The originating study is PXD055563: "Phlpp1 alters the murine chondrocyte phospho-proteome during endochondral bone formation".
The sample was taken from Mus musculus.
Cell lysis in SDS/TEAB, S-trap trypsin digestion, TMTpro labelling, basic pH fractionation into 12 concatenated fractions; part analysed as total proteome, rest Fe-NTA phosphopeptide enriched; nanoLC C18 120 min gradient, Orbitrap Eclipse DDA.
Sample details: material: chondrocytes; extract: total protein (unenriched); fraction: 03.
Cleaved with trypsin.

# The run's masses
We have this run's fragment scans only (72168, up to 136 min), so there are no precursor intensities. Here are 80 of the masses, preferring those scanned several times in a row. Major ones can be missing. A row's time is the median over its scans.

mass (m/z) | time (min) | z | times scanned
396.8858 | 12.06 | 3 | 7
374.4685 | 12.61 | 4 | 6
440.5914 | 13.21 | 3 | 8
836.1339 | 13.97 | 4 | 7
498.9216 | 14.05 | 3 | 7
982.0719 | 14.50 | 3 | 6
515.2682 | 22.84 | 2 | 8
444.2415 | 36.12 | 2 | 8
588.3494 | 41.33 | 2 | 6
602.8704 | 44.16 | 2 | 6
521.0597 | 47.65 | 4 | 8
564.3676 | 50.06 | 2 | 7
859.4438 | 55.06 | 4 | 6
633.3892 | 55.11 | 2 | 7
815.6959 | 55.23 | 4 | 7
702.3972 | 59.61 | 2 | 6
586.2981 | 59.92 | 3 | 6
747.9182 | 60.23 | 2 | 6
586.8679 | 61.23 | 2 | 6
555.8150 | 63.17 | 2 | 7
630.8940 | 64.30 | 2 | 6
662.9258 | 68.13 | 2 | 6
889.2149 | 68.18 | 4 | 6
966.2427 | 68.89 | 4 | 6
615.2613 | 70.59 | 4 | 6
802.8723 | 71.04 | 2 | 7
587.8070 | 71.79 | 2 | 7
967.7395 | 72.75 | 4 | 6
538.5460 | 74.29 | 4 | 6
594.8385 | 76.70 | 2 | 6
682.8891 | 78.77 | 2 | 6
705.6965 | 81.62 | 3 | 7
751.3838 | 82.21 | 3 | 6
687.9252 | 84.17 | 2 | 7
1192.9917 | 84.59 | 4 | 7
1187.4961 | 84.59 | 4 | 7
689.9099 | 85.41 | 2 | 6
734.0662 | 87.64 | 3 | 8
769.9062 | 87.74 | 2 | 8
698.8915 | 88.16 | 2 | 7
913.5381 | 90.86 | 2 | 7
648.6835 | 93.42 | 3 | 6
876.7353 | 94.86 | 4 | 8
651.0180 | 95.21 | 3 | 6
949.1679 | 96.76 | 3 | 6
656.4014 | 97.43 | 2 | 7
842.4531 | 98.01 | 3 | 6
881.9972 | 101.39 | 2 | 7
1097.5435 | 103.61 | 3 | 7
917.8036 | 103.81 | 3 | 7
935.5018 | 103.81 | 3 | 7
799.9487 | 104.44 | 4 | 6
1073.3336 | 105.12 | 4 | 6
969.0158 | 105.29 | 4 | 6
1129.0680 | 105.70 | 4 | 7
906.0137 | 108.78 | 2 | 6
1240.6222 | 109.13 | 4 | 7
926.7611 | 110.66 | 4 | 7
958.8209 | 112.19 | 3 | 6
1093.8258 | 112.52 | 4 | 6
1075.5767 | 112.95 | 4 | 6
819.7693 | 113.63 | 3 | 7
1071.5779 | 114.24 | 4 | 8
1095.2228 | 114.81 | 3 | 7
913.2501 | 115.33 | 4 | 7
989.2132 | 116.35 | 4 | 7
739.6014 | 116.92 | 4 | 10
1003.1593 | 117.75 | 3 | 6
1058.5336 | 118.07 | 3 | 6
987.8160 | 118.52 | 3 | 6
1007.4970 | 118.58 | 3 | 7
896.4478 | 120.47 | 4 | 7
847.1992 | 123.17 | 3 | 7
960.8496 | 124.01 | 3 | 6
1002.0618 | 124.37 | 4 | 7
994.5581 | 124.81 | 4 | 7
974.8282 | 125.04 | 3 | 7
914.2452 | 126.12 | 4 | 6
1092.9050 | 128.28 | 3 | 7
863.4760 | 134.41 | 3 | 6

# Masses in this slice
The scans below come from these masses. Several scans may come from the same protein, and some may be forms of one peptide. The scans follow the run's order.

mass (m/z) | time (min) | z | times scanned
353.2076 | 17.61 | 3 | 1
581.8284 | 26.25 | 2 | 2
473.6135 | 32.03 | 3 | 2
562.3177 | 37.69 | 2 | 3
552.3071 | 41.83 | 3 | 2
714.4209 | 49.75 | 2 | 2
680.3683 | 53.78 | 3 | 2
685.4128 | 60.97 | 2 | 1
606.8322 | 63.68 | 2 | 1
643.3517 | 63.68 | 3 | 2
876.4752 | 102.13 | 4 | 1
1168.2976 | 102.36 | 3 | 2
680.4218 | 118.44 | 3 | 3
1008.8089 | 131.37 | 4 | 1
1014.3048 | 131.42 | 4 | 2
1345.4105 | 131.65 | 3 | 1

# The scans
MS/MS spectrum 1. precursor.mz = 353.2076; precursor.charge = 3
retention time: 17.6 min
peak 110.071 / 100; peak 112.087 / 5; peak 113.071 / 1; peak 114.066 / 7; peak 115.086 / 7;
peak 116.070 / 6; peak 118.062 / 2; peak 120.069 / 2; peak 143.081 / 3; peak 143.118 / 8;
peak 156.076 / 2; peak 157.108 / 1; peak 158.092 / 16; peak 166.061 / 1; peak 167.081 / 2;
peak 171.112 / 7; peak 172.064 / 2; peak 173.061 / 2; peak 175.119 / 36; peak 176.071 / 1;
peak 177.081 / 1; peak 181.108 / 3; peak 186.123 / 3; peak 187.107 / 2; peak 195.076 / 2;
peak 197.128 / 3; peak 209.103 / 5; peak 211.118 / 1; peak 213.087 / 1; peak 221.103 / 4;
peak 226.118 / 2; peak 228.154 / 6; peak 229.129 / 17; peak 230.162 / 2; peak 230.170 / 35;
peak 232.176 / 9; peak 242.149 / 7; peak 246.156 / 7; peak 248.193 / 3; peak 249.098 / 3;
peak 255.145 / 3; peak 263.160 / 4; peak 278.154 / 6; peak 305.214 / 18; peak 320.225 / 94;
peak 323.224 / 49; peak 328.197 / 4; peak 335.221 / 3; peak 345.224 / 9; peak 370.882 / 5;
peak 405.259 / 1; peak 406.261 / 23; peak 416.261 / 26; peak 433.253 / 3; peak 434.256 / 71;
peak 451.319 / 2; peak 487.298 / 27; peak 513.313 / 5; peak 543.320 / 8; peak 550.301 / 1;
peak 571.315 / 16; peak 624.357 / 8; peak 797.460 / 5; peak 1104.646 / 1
Peak identities: 110.071 immonium H | 112.087 immonium R-NH3 | 115.086 int(AA-CO) | 143.081 int(AA) | 143.118 int(AV-CO) | 157.108 y1-H2O | 158.092 y1-NH3 | 171.112 int(AV) | 175.119 y1 | 181.108 int(HA-CO) | 209.103 int(HA) | 229.129 y2-NH3 | 242.149 int(AAV) | 246.156 y2 | 305.214 whole tag | 328.197 y3-NH3 | 345.224 y3 | 406.261 a1 | 416.261 y4 | 434.256 b1 | 487.298 y5 | 543.320 a2 | 571.315 b2 | 624.357 y6
Peptide call: (+304.21)-EHAAVAR - very high, 99%

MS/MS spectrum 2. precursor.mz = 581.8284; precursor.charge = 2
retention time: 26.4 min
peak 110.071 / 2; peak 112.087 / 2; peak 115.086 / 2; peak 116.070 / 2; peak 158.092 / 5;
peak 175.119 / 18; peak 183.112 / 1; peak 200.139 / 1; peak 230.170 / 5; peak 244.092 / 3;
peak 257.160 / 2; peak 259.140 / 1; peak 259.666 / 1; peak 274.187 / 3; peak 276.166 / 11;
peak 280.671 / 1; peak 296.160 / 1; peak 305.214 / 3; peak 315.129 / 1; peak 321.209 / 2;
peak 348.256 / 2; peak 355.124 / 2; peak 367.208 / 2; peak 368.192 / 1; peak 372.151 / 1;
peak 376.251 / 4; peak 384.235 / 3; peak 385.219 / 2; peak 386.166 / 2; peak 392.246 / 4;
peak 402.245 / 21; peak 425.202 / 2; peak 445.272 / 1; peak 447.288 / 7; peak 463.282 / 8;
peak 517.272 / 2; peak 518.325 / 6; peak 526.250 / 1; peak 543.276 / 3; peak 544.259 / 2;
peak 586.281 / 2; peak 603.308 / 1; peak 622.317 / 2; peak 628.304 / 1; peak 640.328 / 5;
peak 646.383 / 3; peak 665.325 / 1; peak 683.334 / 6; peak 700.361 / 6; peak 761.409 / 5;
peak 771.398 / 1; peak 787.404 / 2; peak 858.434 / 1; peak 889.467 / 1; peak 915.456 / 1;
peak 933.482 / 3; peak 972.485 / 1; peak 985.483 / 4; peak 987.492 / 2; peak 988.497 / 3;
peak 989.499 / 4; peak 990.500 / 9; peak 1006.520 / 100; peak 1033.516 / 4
Peak identities: 112.087 immonium R-NH3 | 158.092 y1-NH3 | 175.119 y1 | 257.160 y2-NH3 | 259.140 y4++ | 274.187 y2 | 305.214 whole tag | 315.129 int(AQD) | 348.256 a1 | 372.151 int(QDQ) | 376.251 b1 | 384.235 y3-H2O | 385.219 y3-NH3 | 386.166 int(AAQD) | 402.245 y3 | 447.288 b2 | 517.272 y4 | 518.325 b3 | 628.304 y5-NH3 | 646.383 b4 | 761.409 b5 | 787.404 y7 | 889.467 b6
Peptide call: (+304.21)-AAAQDQVR - very high, 99%

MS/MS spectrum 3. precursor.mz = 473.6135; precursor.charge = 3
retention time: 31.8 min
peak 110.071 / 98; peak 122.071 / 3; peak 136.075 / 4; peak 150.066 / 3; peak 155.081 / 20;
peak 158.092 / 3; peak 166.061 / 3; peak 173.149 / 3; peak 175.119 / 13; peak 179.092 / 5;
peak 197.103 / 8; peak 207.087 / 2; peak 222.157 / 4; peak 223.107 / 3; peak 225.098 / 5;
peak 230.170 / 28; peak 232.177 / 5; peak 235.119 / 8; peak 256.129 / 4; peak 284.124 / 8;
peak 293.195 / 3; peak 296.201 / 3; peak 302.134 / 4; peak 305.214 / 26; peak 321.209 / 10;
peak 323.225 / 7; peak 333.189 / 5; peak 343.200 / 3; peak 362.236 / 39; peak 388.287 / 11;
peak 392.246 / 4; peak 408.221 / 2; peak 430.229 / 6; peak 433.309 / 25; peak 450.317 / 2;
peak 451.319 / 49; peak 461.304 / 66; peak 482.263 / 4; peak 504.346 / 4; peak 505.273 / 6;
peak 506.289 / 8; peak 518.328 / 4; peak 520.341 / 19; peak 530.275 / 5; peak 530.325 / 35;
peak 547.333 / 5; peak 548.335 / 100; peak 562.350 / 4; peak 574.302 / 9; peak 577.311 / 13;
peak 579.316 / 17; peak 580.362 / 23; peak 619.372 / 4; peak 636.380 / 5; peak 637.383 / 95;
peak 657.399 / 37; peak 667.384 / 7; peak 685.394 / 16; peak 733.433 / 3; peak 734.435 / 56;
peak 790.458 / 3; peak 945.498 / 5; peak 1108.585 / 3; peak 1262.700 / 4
Peak identities: 110.071 immonium H | 155.081 int(PG) | 197.103 int(SH-CO) | 207.087 int(SH-H2O) | 225.098 int(SH) | 235.119 int(HP) | 284.124 int(PGE) | 305.214 whole tag | 343.200 b4++ | 362.236 b1 | 433.309 a2 | 451.319 y1 | 461.304 b2 | 520.341 a3 | 530.325 b3-H2O | 548.335 b3 | 562.350 y2-H2O | 580.362 y2 | 619.372 y3-H2O | 637.383 y3 | 657.399 a4 | 667.384 b4-H2O | 685.394 b4 | 734.435 y4
Peptide call: (+304.21)-GVSHPGEK(+304.21) - very high, 99%

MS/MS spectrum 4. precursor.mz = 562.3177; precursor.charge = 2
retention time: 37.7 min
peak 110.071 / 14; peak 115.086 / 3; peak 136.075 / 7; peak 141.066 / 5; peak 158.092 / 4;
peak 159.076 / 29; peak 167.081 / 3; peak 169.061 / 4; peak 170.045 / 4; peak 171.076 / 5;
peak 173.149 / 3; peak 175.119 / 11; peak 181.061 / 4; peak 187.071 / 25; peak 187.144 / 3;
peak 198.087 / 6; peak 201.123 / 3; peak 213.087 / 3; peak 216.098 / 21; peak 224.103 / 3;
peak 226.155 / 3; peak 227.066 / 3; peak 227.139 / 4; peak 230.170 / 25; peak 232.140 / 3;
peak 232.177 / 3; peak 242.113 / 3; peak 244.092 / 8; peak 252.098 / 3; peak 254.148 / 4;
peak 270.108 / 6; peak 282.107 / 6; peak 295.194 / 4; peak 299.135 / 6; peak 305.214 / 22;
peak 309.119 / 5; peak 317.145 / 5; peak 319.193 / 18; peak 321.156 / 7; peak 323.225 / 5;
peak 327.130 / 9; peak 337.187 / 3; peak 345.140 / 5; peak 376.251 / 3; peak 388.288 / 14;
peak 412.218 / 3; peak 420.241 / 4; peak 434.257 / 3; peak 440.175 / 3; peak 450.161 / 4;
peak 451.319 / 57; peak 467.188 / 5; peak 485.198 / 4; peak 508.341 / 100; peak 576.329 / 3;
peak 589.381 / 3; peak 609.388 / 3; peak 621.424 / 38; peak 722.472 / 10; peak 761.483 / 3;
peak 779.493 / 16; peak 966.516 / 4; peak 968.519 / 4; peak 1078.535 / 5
Peak identities: 141.066 b2-H2O | 159.076 b2 | 169.061 int(GE-H2O) | 187.071 int(GE) | 198.087 b3-H2O | 216.098 b3 | 244.092 int(GEG) | 305.214 whole tag | 317.145 a4 | 327.130 b4-H2O | 345.140 b4 | 451.319 y1 | 485.198 b6-H2O | 508.341 y2 | 621.424 y3 | 722.472 y4 | 761.483 y5-H2O | 779.493 y5
Peptide call: SAGEGTLGK(+304.21) - very high, 99%

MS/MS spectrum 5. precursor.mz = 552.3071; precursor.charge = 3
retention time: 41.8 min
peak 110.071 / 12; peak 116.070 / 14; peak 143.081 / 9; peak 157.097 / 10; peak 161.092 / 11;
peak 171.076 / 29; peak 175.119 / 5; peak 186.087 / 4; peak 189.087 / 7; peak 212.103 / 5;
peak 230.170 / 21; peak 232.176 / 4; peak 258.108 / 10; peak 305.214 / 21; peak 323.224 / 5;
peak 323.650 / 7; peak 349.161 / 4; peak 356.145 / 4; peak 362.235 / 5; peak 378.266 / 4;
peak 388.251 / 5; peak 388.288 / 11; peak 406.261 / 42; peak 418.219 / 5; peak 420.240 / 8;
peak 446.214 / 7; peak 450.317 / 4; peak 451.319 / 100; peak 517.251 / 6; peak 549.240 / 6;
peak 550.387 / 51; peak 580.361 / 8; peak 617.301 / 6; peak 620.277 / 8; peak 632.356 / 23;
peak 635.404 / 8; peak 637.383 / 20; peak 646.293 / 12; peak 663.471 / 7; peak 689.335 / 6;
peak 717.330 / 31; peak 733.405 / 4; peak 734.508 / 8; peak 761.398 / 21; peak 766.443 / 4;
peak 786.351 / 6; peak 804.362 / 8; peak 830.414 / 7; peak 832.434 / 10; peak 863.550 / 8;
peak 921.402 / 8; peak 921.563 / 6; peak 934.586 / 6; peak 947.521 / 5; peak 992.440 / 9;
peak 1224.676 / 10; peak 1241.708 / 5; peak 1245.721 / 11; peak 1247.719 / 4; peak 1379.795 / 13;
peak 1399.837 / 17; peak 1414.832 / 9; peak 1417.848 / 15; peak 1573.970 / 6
Peak identities: 258.108 int(AGE) | 305.214 whole tag | 356.145 int(PEE) | 378.266 a1 | 406.261 b1 | 451.319 y1 | 580.361 y2 | 632.356 b3 | 637.383 y3 | 733.405 a4 | 761.398 b4 | 832.434 b5
Peptide call: (+304.21)-TPEEANAGEK(+304.21) with an M+1 precursor - high, 90%

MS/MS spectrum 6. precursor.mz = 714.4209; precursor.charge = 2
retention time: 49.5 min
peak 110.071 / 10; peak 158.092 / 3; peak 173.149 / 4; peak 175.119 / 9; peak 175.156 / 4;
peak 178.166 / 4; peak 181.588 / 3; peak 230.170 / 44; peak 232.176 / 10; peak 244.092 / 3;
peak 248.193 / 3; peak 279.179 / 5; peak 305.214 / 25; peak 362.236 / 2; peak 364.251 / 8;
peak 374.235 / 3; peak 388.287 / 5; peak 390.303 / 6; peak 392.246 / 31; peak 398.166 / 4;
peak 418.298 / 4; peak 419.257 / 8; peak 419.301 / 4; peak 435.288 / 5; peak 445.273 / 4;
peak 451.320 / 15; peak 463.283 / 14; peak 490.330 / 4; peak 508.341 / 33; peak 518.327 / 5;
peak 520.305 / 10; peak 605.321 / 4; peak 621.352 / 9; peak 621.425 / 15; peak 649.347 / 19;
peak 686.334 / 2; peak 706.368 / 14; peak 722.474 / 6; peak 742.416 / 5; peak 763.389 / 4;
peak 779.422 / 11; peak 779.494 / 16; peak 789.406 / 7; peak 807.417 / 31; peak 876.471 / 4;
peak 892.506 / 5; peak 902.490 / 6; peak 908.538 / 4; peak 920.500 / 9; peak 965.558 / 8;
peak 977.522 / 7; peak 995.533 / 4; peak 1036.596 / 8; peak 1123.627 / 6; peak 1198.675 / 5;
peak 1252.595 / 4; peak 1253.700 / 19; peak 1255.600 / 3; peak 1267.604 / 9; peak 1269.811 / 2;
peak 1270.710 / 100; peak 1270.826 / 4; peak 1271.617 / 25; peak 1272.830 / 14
Compared with scan 4, this peptide measures about 304.21 Da heavier. Recurring here: that scan's y1, y2, y3, y4 and y5. Shifted by that mass: scan 4's b2 to 463.283, b3 to 520.305, b4 to 649.347.
Peak identities: 244.092 int(GEG) | 305.214 whole tag | 364.251 a1 | 392.246 b1 | 435.288 a2 | 445.273 b2-H2O | 451.320 y1 | 463.283 b2 | 490.330 y2-H2O | 508.341 y2 | 520.305 b3 | 621.352 a4 | 621.425 y3 | 649.347 b4 | 706.368 b5 | 722.474 y4 | 779.422 a6 | 779.494 y5 | 789.406 b6-H2O | 807.417 b6 | 892.506 a7 | 902.490 b7-H2O | 908.538 y6 | 920.500 b7 | 965.558 y7 | 977.522 b8 | 1036.596 y8
Peptide call: (+304.21)-SAGEGTLGK(+304.21) - very high, 99%

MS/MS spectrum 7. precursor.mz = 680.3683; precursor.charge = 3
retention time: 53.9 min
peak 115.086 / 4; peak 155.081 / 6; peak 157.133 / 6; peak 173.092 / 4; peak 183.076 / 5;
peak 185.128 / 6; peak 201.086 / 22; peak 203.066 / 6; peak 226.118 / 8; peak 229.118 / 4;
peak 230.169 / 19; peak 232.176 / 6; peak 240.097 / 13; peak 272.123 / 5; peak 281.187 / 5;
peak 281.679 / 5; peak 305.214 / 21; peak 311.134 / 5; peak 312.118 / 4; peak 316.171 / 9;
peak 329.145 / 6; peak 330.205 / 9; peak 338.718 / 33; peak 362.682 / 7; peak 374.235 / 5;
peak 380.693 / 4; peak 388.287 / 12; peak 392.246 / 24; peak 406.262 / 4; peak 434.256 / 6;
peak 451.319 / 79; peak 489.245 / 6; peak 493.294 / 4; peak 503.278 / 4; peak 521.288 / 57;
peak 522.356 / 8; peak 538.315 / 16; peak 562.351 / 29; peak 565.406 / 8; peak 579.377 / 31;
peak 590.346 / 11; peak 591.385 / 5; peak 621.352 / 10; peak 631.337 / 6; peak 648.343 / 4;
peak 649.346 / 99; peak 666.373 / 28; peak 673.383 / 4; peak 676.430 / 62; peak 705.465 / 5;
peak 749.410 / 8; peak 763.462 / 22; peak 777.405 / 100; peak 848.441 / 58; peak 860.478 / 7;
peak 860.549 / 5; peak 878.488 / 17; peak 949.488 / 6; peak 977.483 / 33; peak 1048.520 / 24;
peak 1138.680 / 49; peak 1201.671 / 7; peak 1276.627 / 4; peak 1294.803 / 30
Peak identities: 157.133 int(AL-CO) | 173.092 int(AE-CO) | 183.076 int(AE-H2O) | 185.128 int(AL) | 201.086 int(AE) | 203.066 int(DS) | 226.118 int(PQ) | 229.118 int(LD) | 272.123 int(AEA) | 281.679 y2-NH3++ | 305.214 whole tag | 311.134 int(QAE-H2O) | 329.145 int(QAE) | 330.205 y3-NH3++ | 338.718 y3++ | 392.246 b1 | 451.319 y1 | 493.294 a2 | 503.278 b2-H2O | 521.288 b2 | 562.351 y2-NH3 | 579.377 y2 | 621.352 a3 | 631.337 b3-H2O | 649.346 b3 | 676.430 y3 | 749.410 a4 | 763.462 y4 | 777.405 b4 | 848.441 b5 | 860.478 y5-H2O | 878.488 y5 | 949.488 a6 | 977.483 b6 | 1048.520 b7 | 1276.627 b9
Peptide call: (+304.21)-SEQQAEALDSPQK(+304.21) - very high, 99%

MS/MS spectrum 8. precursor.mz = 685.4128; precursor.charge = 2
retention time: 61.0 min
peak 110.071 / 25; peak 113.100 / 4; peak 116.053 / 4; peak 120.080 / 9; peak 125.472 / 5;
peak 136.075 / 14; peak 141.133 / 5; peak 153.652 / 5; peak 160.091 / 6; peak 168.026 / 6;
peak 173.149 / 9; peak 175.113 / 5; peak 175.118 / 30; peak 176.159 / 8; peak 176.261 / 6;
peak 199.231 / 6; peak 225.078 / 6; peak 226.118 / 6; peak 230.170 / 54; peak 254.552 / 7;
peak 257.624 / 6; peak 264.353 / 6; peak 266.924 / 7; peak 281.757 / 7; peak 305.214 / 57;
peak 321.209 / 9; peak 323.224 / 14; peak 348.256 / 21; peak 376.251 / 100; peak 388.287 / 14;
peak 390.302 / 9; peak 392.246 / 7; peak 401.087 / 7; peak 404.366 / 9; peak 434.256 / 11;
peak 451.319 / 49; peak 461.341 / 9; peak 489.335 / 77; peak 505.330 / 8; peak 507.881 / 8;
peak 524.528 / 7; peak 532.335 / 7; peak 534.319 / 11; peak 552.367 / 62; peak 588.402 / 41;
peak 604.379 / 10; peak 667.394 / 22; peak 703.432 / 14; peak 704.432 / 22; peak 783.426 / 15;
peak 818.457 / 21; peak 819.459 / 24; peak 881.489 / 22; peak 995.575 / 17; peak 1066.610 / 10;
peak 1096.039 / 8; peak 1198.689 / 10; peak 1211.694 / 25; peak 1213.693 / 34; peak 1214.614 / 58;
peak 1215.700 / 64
Peak identities: 305.214 whole tag | 348.256 a1 | 376.251 b1 | 451.319 y1 | 461.341 a2 | 489.335 b2 | 552.367 y2 | 588.402 b3 | 667.394 y3 | 703.432 b4 | 818.457 b5 | 881.489 y5
Peptide call: (+304.21)-ALVDDTK(+304.21) - very high, 99%

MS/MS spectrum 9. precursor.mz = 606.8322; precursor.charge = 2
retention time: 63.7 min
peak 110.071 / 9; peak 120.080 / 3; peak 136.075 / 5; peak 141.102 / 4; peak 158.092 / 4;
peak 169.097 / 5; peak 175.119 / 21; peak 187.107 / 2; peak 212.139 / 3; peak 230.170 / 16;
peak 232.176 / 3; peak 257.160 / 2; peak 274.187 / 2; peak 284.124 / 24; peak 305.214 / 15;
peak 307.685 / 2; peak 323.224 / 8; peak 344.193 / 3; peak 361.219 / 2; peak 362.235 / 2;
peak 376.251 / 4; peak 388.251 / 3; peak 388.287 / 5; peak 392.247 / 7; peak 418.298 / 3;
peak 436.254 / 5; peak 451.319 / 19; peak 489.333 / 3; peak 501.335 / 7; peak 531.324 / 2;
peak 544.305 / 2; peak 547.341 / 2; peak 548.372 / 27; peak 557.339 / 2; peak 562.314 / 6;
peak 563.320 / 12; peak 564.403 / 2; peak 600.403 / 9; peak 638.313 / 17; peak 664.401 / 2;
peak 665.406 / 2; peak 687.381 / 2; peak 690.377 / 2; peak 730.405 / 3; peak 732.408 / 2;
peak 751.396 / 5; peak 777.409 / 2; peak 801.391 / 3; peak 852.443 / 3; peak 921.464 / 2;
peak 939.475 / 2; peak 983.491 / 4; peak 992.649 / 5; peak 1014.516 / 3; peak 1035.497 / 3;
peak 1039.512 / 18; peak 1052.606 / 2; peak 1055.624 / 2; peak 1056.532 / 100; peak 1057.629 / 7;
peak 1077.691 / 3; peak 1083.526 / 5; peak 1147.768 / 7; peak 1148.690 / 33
Peak identities: 158.092 y1-NH3 | 175.119 y1 | 257.160 y2-NH3 | 274.187 y2 | 305.214 whole tag | 344.193 y3-NH3 | 361.219 y3 | 436.254 b1 | 557.339 y5-H2O | 638.313 b3 | 690.377 y6 | 751.396 b4 | 777.409 y7 | 852.443 b5 | 921.464 b6-H2O | 939.475 b6
Peptide call: (+304.21)-MSDLTSVR - very high, 99%

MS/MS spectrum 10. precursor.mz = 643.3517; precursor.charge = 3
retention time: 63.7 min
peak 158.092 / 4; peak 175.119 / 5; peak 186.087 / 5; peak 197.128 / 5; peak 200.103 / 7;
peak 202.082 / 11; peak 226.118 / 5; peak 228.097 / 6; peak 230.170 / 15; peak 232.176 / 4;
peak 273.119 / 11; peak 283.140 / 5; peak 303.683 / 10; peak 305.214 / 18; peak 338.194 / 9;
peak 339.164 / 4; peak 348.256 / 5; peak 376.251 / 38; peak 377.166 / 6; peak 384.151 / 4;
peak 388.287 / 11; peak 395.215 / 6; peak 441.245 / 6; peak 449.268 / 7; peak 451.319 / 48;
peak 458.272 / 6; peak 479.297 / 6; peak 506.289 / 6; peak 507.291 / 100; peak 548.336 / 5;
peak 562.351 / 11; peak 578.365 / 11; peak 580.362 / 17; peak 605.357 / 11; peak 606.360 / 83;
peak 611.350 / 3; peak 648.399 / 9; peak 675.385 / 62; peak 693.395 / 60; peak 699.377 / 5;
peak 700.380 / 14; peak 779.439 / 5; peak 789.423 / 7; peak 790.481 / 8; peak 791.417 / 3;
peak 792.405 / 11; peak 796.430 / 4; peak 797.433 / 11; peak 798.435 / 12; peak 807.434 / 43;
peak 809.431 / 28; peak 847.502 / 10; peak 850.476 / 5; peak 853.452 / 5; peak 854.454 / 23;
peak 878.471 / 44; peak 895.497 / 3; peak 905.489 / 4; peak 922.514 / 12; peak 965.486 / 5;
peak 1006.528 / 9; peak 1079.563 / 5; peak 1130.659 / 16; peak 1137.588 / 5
Peak identities: 158.092 int(NA-CO) | 186.087 int(NA) | 200.103 int(AQ) | 202.082 int(SN) | 273.119 int(SNA) | 305.214 whole tag | 348.256 a1 | 376.251 b1 | 451.319 y1 | 479.297 a2 | 507.291 b2 | 562.351 y2-H2O | 578.365 a3 | 580.362 y2 | 606.360 b3 | 675.385 b4-H2O | 693.395 b4 | 779.439 a5 | 789.423 b5-H2O | 791.417 y4-H2O | 792.405 y4-NH3 | 807.434 b5 | 809.431 y4 | 850.476 a6 | 878.471 b6 | 905.489 y5-NH3 | 922.514 y5 | 1006.528 b7
Peptide call: (+304.21)-AMVSNAQLDNEK(+304.21) - very high, 99%

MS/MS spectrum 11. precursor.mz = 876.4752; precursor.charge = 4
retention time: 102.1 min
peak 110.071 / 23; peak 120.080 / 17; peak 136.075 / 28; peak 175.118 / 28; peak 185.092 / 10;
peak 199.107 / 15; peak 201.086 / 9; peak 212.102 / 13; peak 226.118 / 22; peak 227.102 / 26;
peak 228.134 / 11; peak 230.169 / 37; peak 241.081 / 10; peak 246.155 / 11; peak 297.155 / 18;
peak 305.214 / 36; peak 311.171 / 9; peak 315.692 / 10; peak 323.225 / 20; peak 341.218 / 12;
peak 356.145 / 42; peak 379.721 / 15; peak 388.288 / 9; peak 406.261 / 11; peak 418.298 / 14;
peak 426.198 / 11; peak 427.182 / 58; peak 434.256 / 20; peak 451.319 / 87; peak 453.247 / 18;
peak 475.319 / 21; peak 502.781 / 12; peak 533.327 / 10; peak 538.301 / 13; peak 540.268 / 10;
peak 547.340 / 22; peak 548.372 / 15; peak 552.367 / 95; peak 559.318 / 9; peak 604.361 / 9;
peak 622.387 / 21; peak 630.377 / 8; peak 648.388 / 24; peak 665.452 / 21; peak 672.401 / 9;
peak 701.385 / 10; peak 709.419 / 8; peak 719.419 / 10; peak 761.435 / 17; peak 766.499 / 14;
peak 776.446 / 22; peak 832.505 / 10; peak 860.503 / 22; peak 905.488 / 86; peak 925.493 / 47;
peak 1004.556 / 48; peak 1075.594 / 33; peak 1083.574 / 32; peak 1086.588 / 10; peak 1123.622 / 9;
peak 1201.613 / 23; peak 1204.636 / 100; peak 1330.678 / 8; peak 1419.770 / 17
Peak identities: 199.107 int(EP-CO) | 201.086 int(AE) | 226.118 int(PQ) | 227.102 int(EP) | 228.134 int(VQ) | 297.155 int(PQA) | 305.214 whole tag | 341.218 int(IVQ) | 356.145 int(EPE) | 406.261 a1 | 427.182 int(AEPE) | 434.256 b1 | 451.319 y1 | 540.268 int(PEEAI) | 547.340 b2 | 552.367 y2 | 630.377 b3-H2O | 648.388 b3 | 665.452 y3 | 701.385 y11-H2O++ | 766.499 y4 | 776.446 b4 | 905.488 b5 | 1004.556 b6 | 1075.594 b7 | 1123.622 y8 | 1204.636 b8 | 1419.770 y11
Peptide call: (+304.21)-ELTQEVAEPEEAIVQIPQAGGENTITK(+304.21) - very high, 99%

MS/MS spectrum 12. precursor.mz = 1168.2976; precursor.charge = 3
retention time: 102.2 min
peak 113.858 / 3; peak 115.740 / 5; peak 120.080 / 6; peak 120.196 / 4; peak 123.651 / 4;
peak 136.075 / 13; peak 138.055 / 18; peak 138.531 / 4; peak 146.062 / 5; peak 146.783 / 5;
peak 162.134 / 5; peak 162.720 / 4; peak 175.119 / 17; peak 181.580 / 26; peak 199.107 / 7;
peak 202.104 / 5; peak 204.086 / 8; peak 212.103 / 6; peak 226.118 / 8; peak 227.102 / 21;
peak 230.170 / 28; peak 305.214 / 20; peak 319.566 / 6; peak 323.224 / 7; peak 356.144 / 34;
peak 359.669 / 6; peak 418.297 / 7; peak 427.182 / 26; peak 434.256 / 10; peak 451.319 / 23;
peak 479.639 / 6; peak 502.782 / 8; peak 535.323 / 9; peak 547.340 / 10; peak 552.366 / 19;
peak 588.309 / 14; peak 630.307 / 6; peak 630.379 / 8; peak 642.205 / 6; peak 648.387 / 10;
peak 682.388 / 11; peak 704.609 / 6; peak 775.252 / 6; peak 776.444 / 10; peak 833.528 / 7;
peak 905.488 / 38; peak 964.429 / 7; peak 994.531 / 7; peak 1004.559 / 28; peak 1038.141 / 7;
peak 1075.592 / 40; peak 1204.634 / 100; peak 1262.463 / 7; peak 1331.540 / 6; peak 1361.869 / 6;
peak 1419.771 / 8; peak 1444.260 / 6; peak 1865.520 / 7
The same neutral mass as scan 11, in a different charge state and at about the same time. Shared peaks include scan 11's b4, b5, b6, b7, b8, y1, y2 and y11.
Peak identities: 199.107 int(EP-CO) | 226.118 int(PQ) | 227.102 int(EP) | 305.214 whole tag | 356.144 int(EPE) | 427.182 int(AEPE) | 434.256 b1 | 451.319 y1 | 547.340 b2 | 552.366 y2 | 630.379 b3-H2O | 648.387 b3 | 776.444 b4 | 905.488 b5 | 1004.559 b6 | 1075.592 b7 | 1204.634 b8 | 1419.771 y11
Peptide call: (+304.21)-ELTQEVAEPEEAIVQIPQAGGENTITK(+304.21) - high, 90%

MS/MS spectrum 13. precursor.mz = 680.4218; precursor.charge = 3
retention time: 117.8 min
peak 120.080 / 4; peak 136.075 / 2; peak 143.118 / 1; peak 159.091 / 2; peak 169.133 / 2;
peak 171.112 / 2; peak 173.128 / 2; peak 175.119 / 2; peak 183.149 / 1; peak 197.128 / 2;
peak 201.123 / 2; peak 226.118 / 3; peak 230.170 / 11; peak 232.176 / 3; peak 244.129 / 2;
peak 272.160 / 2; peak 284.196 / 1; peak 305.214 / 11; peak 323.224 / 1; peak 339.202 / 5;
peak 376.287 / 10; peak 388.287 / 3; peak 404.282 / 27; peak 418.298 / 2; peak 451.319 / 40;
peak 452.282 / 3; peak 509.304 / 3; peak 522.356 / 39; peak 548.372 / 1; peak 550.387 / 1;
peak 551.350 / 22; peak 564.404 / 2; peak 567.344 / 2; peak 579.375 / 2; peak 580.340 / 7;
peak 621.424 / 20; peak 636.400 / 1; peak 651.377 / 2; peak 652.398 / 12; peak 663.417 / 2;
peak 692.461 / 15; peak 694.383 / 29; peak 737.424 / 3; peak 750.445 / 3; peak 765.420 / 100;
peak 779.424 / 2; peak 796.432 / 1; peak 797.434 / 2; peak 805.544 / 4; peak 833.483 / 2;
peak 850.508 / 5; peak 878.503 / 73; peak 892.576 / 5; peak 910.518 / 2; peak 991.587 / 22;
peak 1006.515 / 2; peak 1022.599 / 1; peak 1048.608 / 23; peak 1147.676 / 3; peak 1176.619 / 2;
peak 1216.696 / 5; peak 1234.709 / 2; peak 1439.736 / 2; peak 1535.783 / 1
Peak identities: -
Peptide call: none found

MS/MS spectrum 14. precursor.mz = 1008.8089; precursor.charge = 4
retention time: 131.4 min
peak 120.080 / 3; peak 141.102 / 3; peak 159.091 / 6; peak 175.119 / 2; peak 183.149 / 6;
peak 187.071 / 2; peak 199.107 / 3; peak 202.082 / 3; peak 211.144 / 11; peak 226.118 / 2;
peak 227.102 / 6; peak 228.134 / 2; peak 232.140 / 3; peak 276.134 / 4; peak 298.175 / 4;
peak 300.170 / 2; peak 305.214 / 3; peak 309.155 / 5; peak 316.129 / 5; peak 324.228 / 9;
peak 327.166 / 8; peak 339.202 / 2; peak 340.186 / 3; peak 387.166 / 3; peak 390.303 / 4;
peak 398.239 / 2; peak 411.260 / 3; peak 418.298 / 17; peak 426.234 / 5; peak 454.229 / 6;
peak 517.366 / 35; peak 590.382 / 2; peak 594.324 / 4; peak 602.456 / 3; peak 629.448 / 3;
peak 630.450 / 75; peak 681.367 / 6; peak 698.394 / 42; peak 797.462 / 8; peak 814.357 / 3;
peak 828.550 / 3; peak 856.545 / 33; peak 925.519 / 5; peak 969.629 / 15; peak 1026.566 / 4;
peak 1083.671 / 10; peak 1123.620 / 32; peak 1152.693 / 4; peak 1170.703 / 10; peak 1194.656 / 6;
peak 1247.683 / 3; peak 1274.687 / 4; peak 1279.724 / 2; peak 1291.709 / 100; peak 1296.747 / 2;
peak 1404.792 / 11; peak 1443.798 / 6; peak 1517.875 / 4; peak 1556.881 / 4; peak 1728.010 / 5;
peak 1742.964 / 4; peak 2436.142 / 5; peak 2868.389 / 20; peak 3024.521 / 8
Peak identities: 120.080 immonium F | 159.091 immonium W | 175.119 y1 | 183.149 int(LP-CO) | 187.071 int(GE) | 199.107 int(PT) | 202.082 int(NS) | 211.144 int(LP) | 226.118 int(PQ) | 227.102 int(PE) | 228.134 int(LN) | 232.140 y2 | 276.134 int(FQ) | 298.175 int(SPL) | 300.170 int(LW) | 305.214 whole tag | 309.155 int(PTQ-H2O) | 316.129 int(WE) | 324.228 int(PLL) | 327.166 int(PTQ) | 339.202 int(PQL) | 340.186 int(LPE) | 390.303 a1 | 411.260 int(SPLL) | 418.298 b1 | 426.234 int(PTQV) | 454.229 int(PELN) | 517.366 b2 | 594.324 int(PAPTQV) | 602.456 a3 | 630.450 b3 | 681.367 y6-NH3 | 698.394 y6 | 797.462 y7 | 828.550 a5 | 856.545 b5 | 925.519 y8 | 969.629 b6 | 1026.566 y9 | 1083.671 b7 | 1123.620 y10 | 1152.693 b8-H2O | 1170.703 b8 | 1194.656 y11 | 1274.687 y12-NH3 | 1291.709 y12 | 1296.747 b10-H2O | 1404.792 y13 | 1443.798 b11 | 1517.875 y14 | 1556.881 b12 | 1728.010 y16 | 1742.964 b13
Peptide call: (+304.21)-LVLPELNSSGELWEFQASPLLLPAPTQVPQLQGR - very high, 99%

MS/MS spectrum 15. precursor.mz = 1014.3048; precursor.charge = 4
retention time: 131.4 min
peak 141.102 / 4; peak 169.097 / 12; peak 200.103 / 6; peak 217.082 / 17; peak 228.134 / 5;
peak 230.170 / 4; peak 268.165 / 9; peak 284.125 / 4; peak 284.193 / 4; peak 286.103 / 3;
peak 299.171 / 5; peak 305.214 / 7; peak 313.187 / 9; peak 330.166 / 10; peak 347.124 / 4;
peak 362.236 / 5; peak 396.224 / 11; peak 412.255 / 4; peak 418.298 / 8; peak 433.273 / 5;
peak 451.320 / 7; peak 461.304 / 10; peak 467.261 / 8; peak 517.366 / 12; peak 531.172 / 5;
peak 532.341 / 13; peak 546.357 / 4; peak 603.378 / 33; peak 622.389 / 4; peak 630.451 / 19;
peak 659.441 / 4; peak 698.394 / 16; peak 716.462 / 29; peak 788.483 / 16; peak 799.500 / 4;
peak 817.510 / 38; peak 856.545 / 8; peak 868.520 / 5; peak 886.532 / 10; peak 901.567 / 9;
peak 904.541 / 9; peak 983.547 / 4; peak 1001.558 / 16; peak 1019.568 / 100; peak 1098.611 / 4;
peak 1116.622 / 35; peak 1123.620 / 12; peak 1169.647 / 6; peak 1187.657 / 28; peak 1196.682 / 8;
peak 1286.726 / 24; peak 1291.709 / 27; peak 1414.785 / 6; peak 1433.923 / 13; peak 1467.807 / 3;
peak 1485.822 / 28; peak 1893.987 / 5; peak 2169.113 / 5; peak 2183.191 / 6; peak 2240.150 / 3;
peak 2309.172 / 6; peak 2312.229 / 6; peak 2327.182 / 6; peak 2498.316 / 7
Peak identities: 305.214 whole tag | 418.298 b1 | 517.366 b2 | 630.451 b3 | 698.394 y6 | 856.545 b5 | 1123.620 y10 | 1291.709 y12 | 1893.987 b14 | 2169.113 b16 | 2240.150 b17 | 2309.172 b18-H2O | 2312.229 y21 | 2327.182 b18 | 2498.316 y22
Peptide call: (+304.21)-LVLPELNSSGELWEFQASPLLLPAPTQVPQLQGR, carrying a sodium ion in place of a proton (+21.982 Da) at an undetermined site - low, 40%

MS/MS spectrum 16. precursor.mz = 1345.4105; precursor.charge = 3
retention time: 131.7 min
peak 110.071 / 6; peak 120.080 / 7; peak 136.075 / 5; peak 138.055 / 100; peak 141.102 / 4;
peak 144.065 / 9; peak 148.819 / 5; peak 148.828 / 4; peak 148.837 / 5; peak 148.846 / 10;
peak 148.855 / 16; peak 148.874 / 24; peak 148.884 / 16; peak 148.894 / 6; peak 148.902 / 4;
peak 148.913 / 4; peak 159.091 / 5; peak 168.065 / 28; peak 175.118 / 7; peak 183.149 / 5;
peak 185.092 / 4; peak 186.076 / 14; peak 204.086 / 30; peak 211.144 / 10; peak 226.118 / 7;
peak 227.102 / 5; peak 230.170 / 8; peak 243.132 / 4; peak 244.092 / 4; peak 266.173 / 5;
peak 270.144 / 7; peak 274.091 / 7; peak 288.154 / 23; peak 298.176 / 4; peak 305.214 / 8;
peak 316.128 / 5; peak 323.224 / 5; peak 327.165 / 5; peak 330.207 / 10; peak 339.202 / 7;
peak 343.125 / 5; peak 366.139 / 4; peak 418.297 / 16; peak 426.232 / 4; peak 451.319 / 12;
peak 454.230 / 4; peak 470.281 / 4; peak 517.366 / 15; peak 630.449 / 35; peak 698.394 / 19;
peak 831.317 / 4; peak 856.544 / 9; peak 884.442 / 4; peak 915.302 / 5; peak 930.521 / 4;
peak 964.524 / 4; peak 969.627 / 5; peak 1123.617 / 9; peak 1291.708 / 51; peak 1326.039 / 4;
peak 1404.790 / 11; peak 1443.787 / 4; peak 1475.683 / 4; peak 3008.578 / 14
Peak identities: 120.080 immonium F | 159.091 immonium W | 175.118 y1 | 270.144 int(APT) | 298.176 int(SPL) | 305.214 whole tag | 327.165 int(PTQ) | 339.202 int(PQL) | 418.297 b1 | 426.232 int(PTQV) | 454.230 int(PELN) | 517.366 b2 | 630.449 b3 | 698.394 y6 | 856.544 b5 | 969.627 b6 | 1123.617 y10 | 1291.708 y12 | 1404.790 y13 | 1443.787 b11
Peptide call: (+304.21)-LVLPELNSSGELWEFQASPLLLPAPTQVPQLQGR with an M+2 precursor - high, 90%

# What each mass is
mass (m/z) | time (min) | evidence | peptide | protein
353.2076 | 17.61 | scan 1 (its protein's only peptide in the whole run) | (+304.21)-EHAAVAR | Rcsd1 (rests on one peptide)
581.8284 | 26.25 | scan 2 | (+304.21)-AAAQDQVR | Nosip
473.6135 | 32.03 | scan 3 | (+304.21)-GVSHPGEK(+304.21) | Lrrfip1
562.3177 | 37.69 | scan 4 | SAGEGTLGK(+304.21) | Lrrfip1
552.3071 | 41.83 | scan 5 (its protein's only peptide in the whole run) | (+304.21)-TPEEANAGEK(+304.21) with an M+1 precursor | Rcsd1 (rests on one peptide)
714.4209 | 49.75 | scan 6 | (+304.21)-SAGEGTLGK(+304.21) | Lrrfip1
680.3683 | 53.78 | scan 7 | (+304.21)-SEQQAEALDSPQK(+304.21) | Lrrfip1
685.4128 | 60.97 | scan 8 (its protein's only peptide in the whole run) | (+304.21)-ALVDDTK(+304.21) | Osmr (rests on one peptide)
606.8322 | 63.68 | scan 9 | (+304.21)-MSDLTSVR | Nosip
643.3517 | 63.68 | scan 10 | (+304.21)-AMVSNAQLDNEK(+304.21) | Lrrfip1 (or a close relative)
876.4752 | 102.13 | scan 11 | (+304.21)-ELTQEVAEPEEAIVQIPQAGGENTITK(+304.21) | Lrrfip1
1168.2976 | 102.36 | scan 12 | (+304.21)-ELTQEVAEPEEAIVQIPQAGGENTITK(+304.21) | Lrrfip1
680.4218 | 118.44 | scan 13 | unassigned | -
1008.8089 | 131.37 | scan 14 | (+304.21)-LVLPELNSSGELWEFQASPLLLPAPTQVPQLQGR | Ccdc22
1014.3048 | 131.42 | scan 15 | (+304.21)-LVLPELNSSGELWEFQASPLLLPAPTQVPQLQGR with a sodium ion in place of a proton (+21.982 Da) (unlocalised) (only a guess) | Ccdc22, if the peptide is right
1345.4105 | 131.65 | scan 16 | (+304.21)-LVLPELNSSGELWEFQASPLLLPAPTQVPQLQGR with an M+2 precursor | Ccdc22

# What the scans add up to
- Scans 1 and 5: 2 peptides of CapZ-interacting protein (Rcsd1, Q3UZA1). These scans cover residues 29-35 and 256-265 of its 412 residues.
- Scans 2 and 9: 2 peptides of Nitric oxide synthase-interacting protein (Nosip, Q9D6T0). These scans cover residues 105-112 and 194-201 of its 301 residues.
- Scans 3, 4, 6, 7, 10, 11 and 12: 5 peptides of Leucine-rich repeat flightless-interacting protein 1 (Lrrfip1, Q3UZ39). These scans cover residues 118-129, 234-242, 282-289, 456-482 and 538-550 of its 729 residues. 1 of the peptides could also come from a close relative.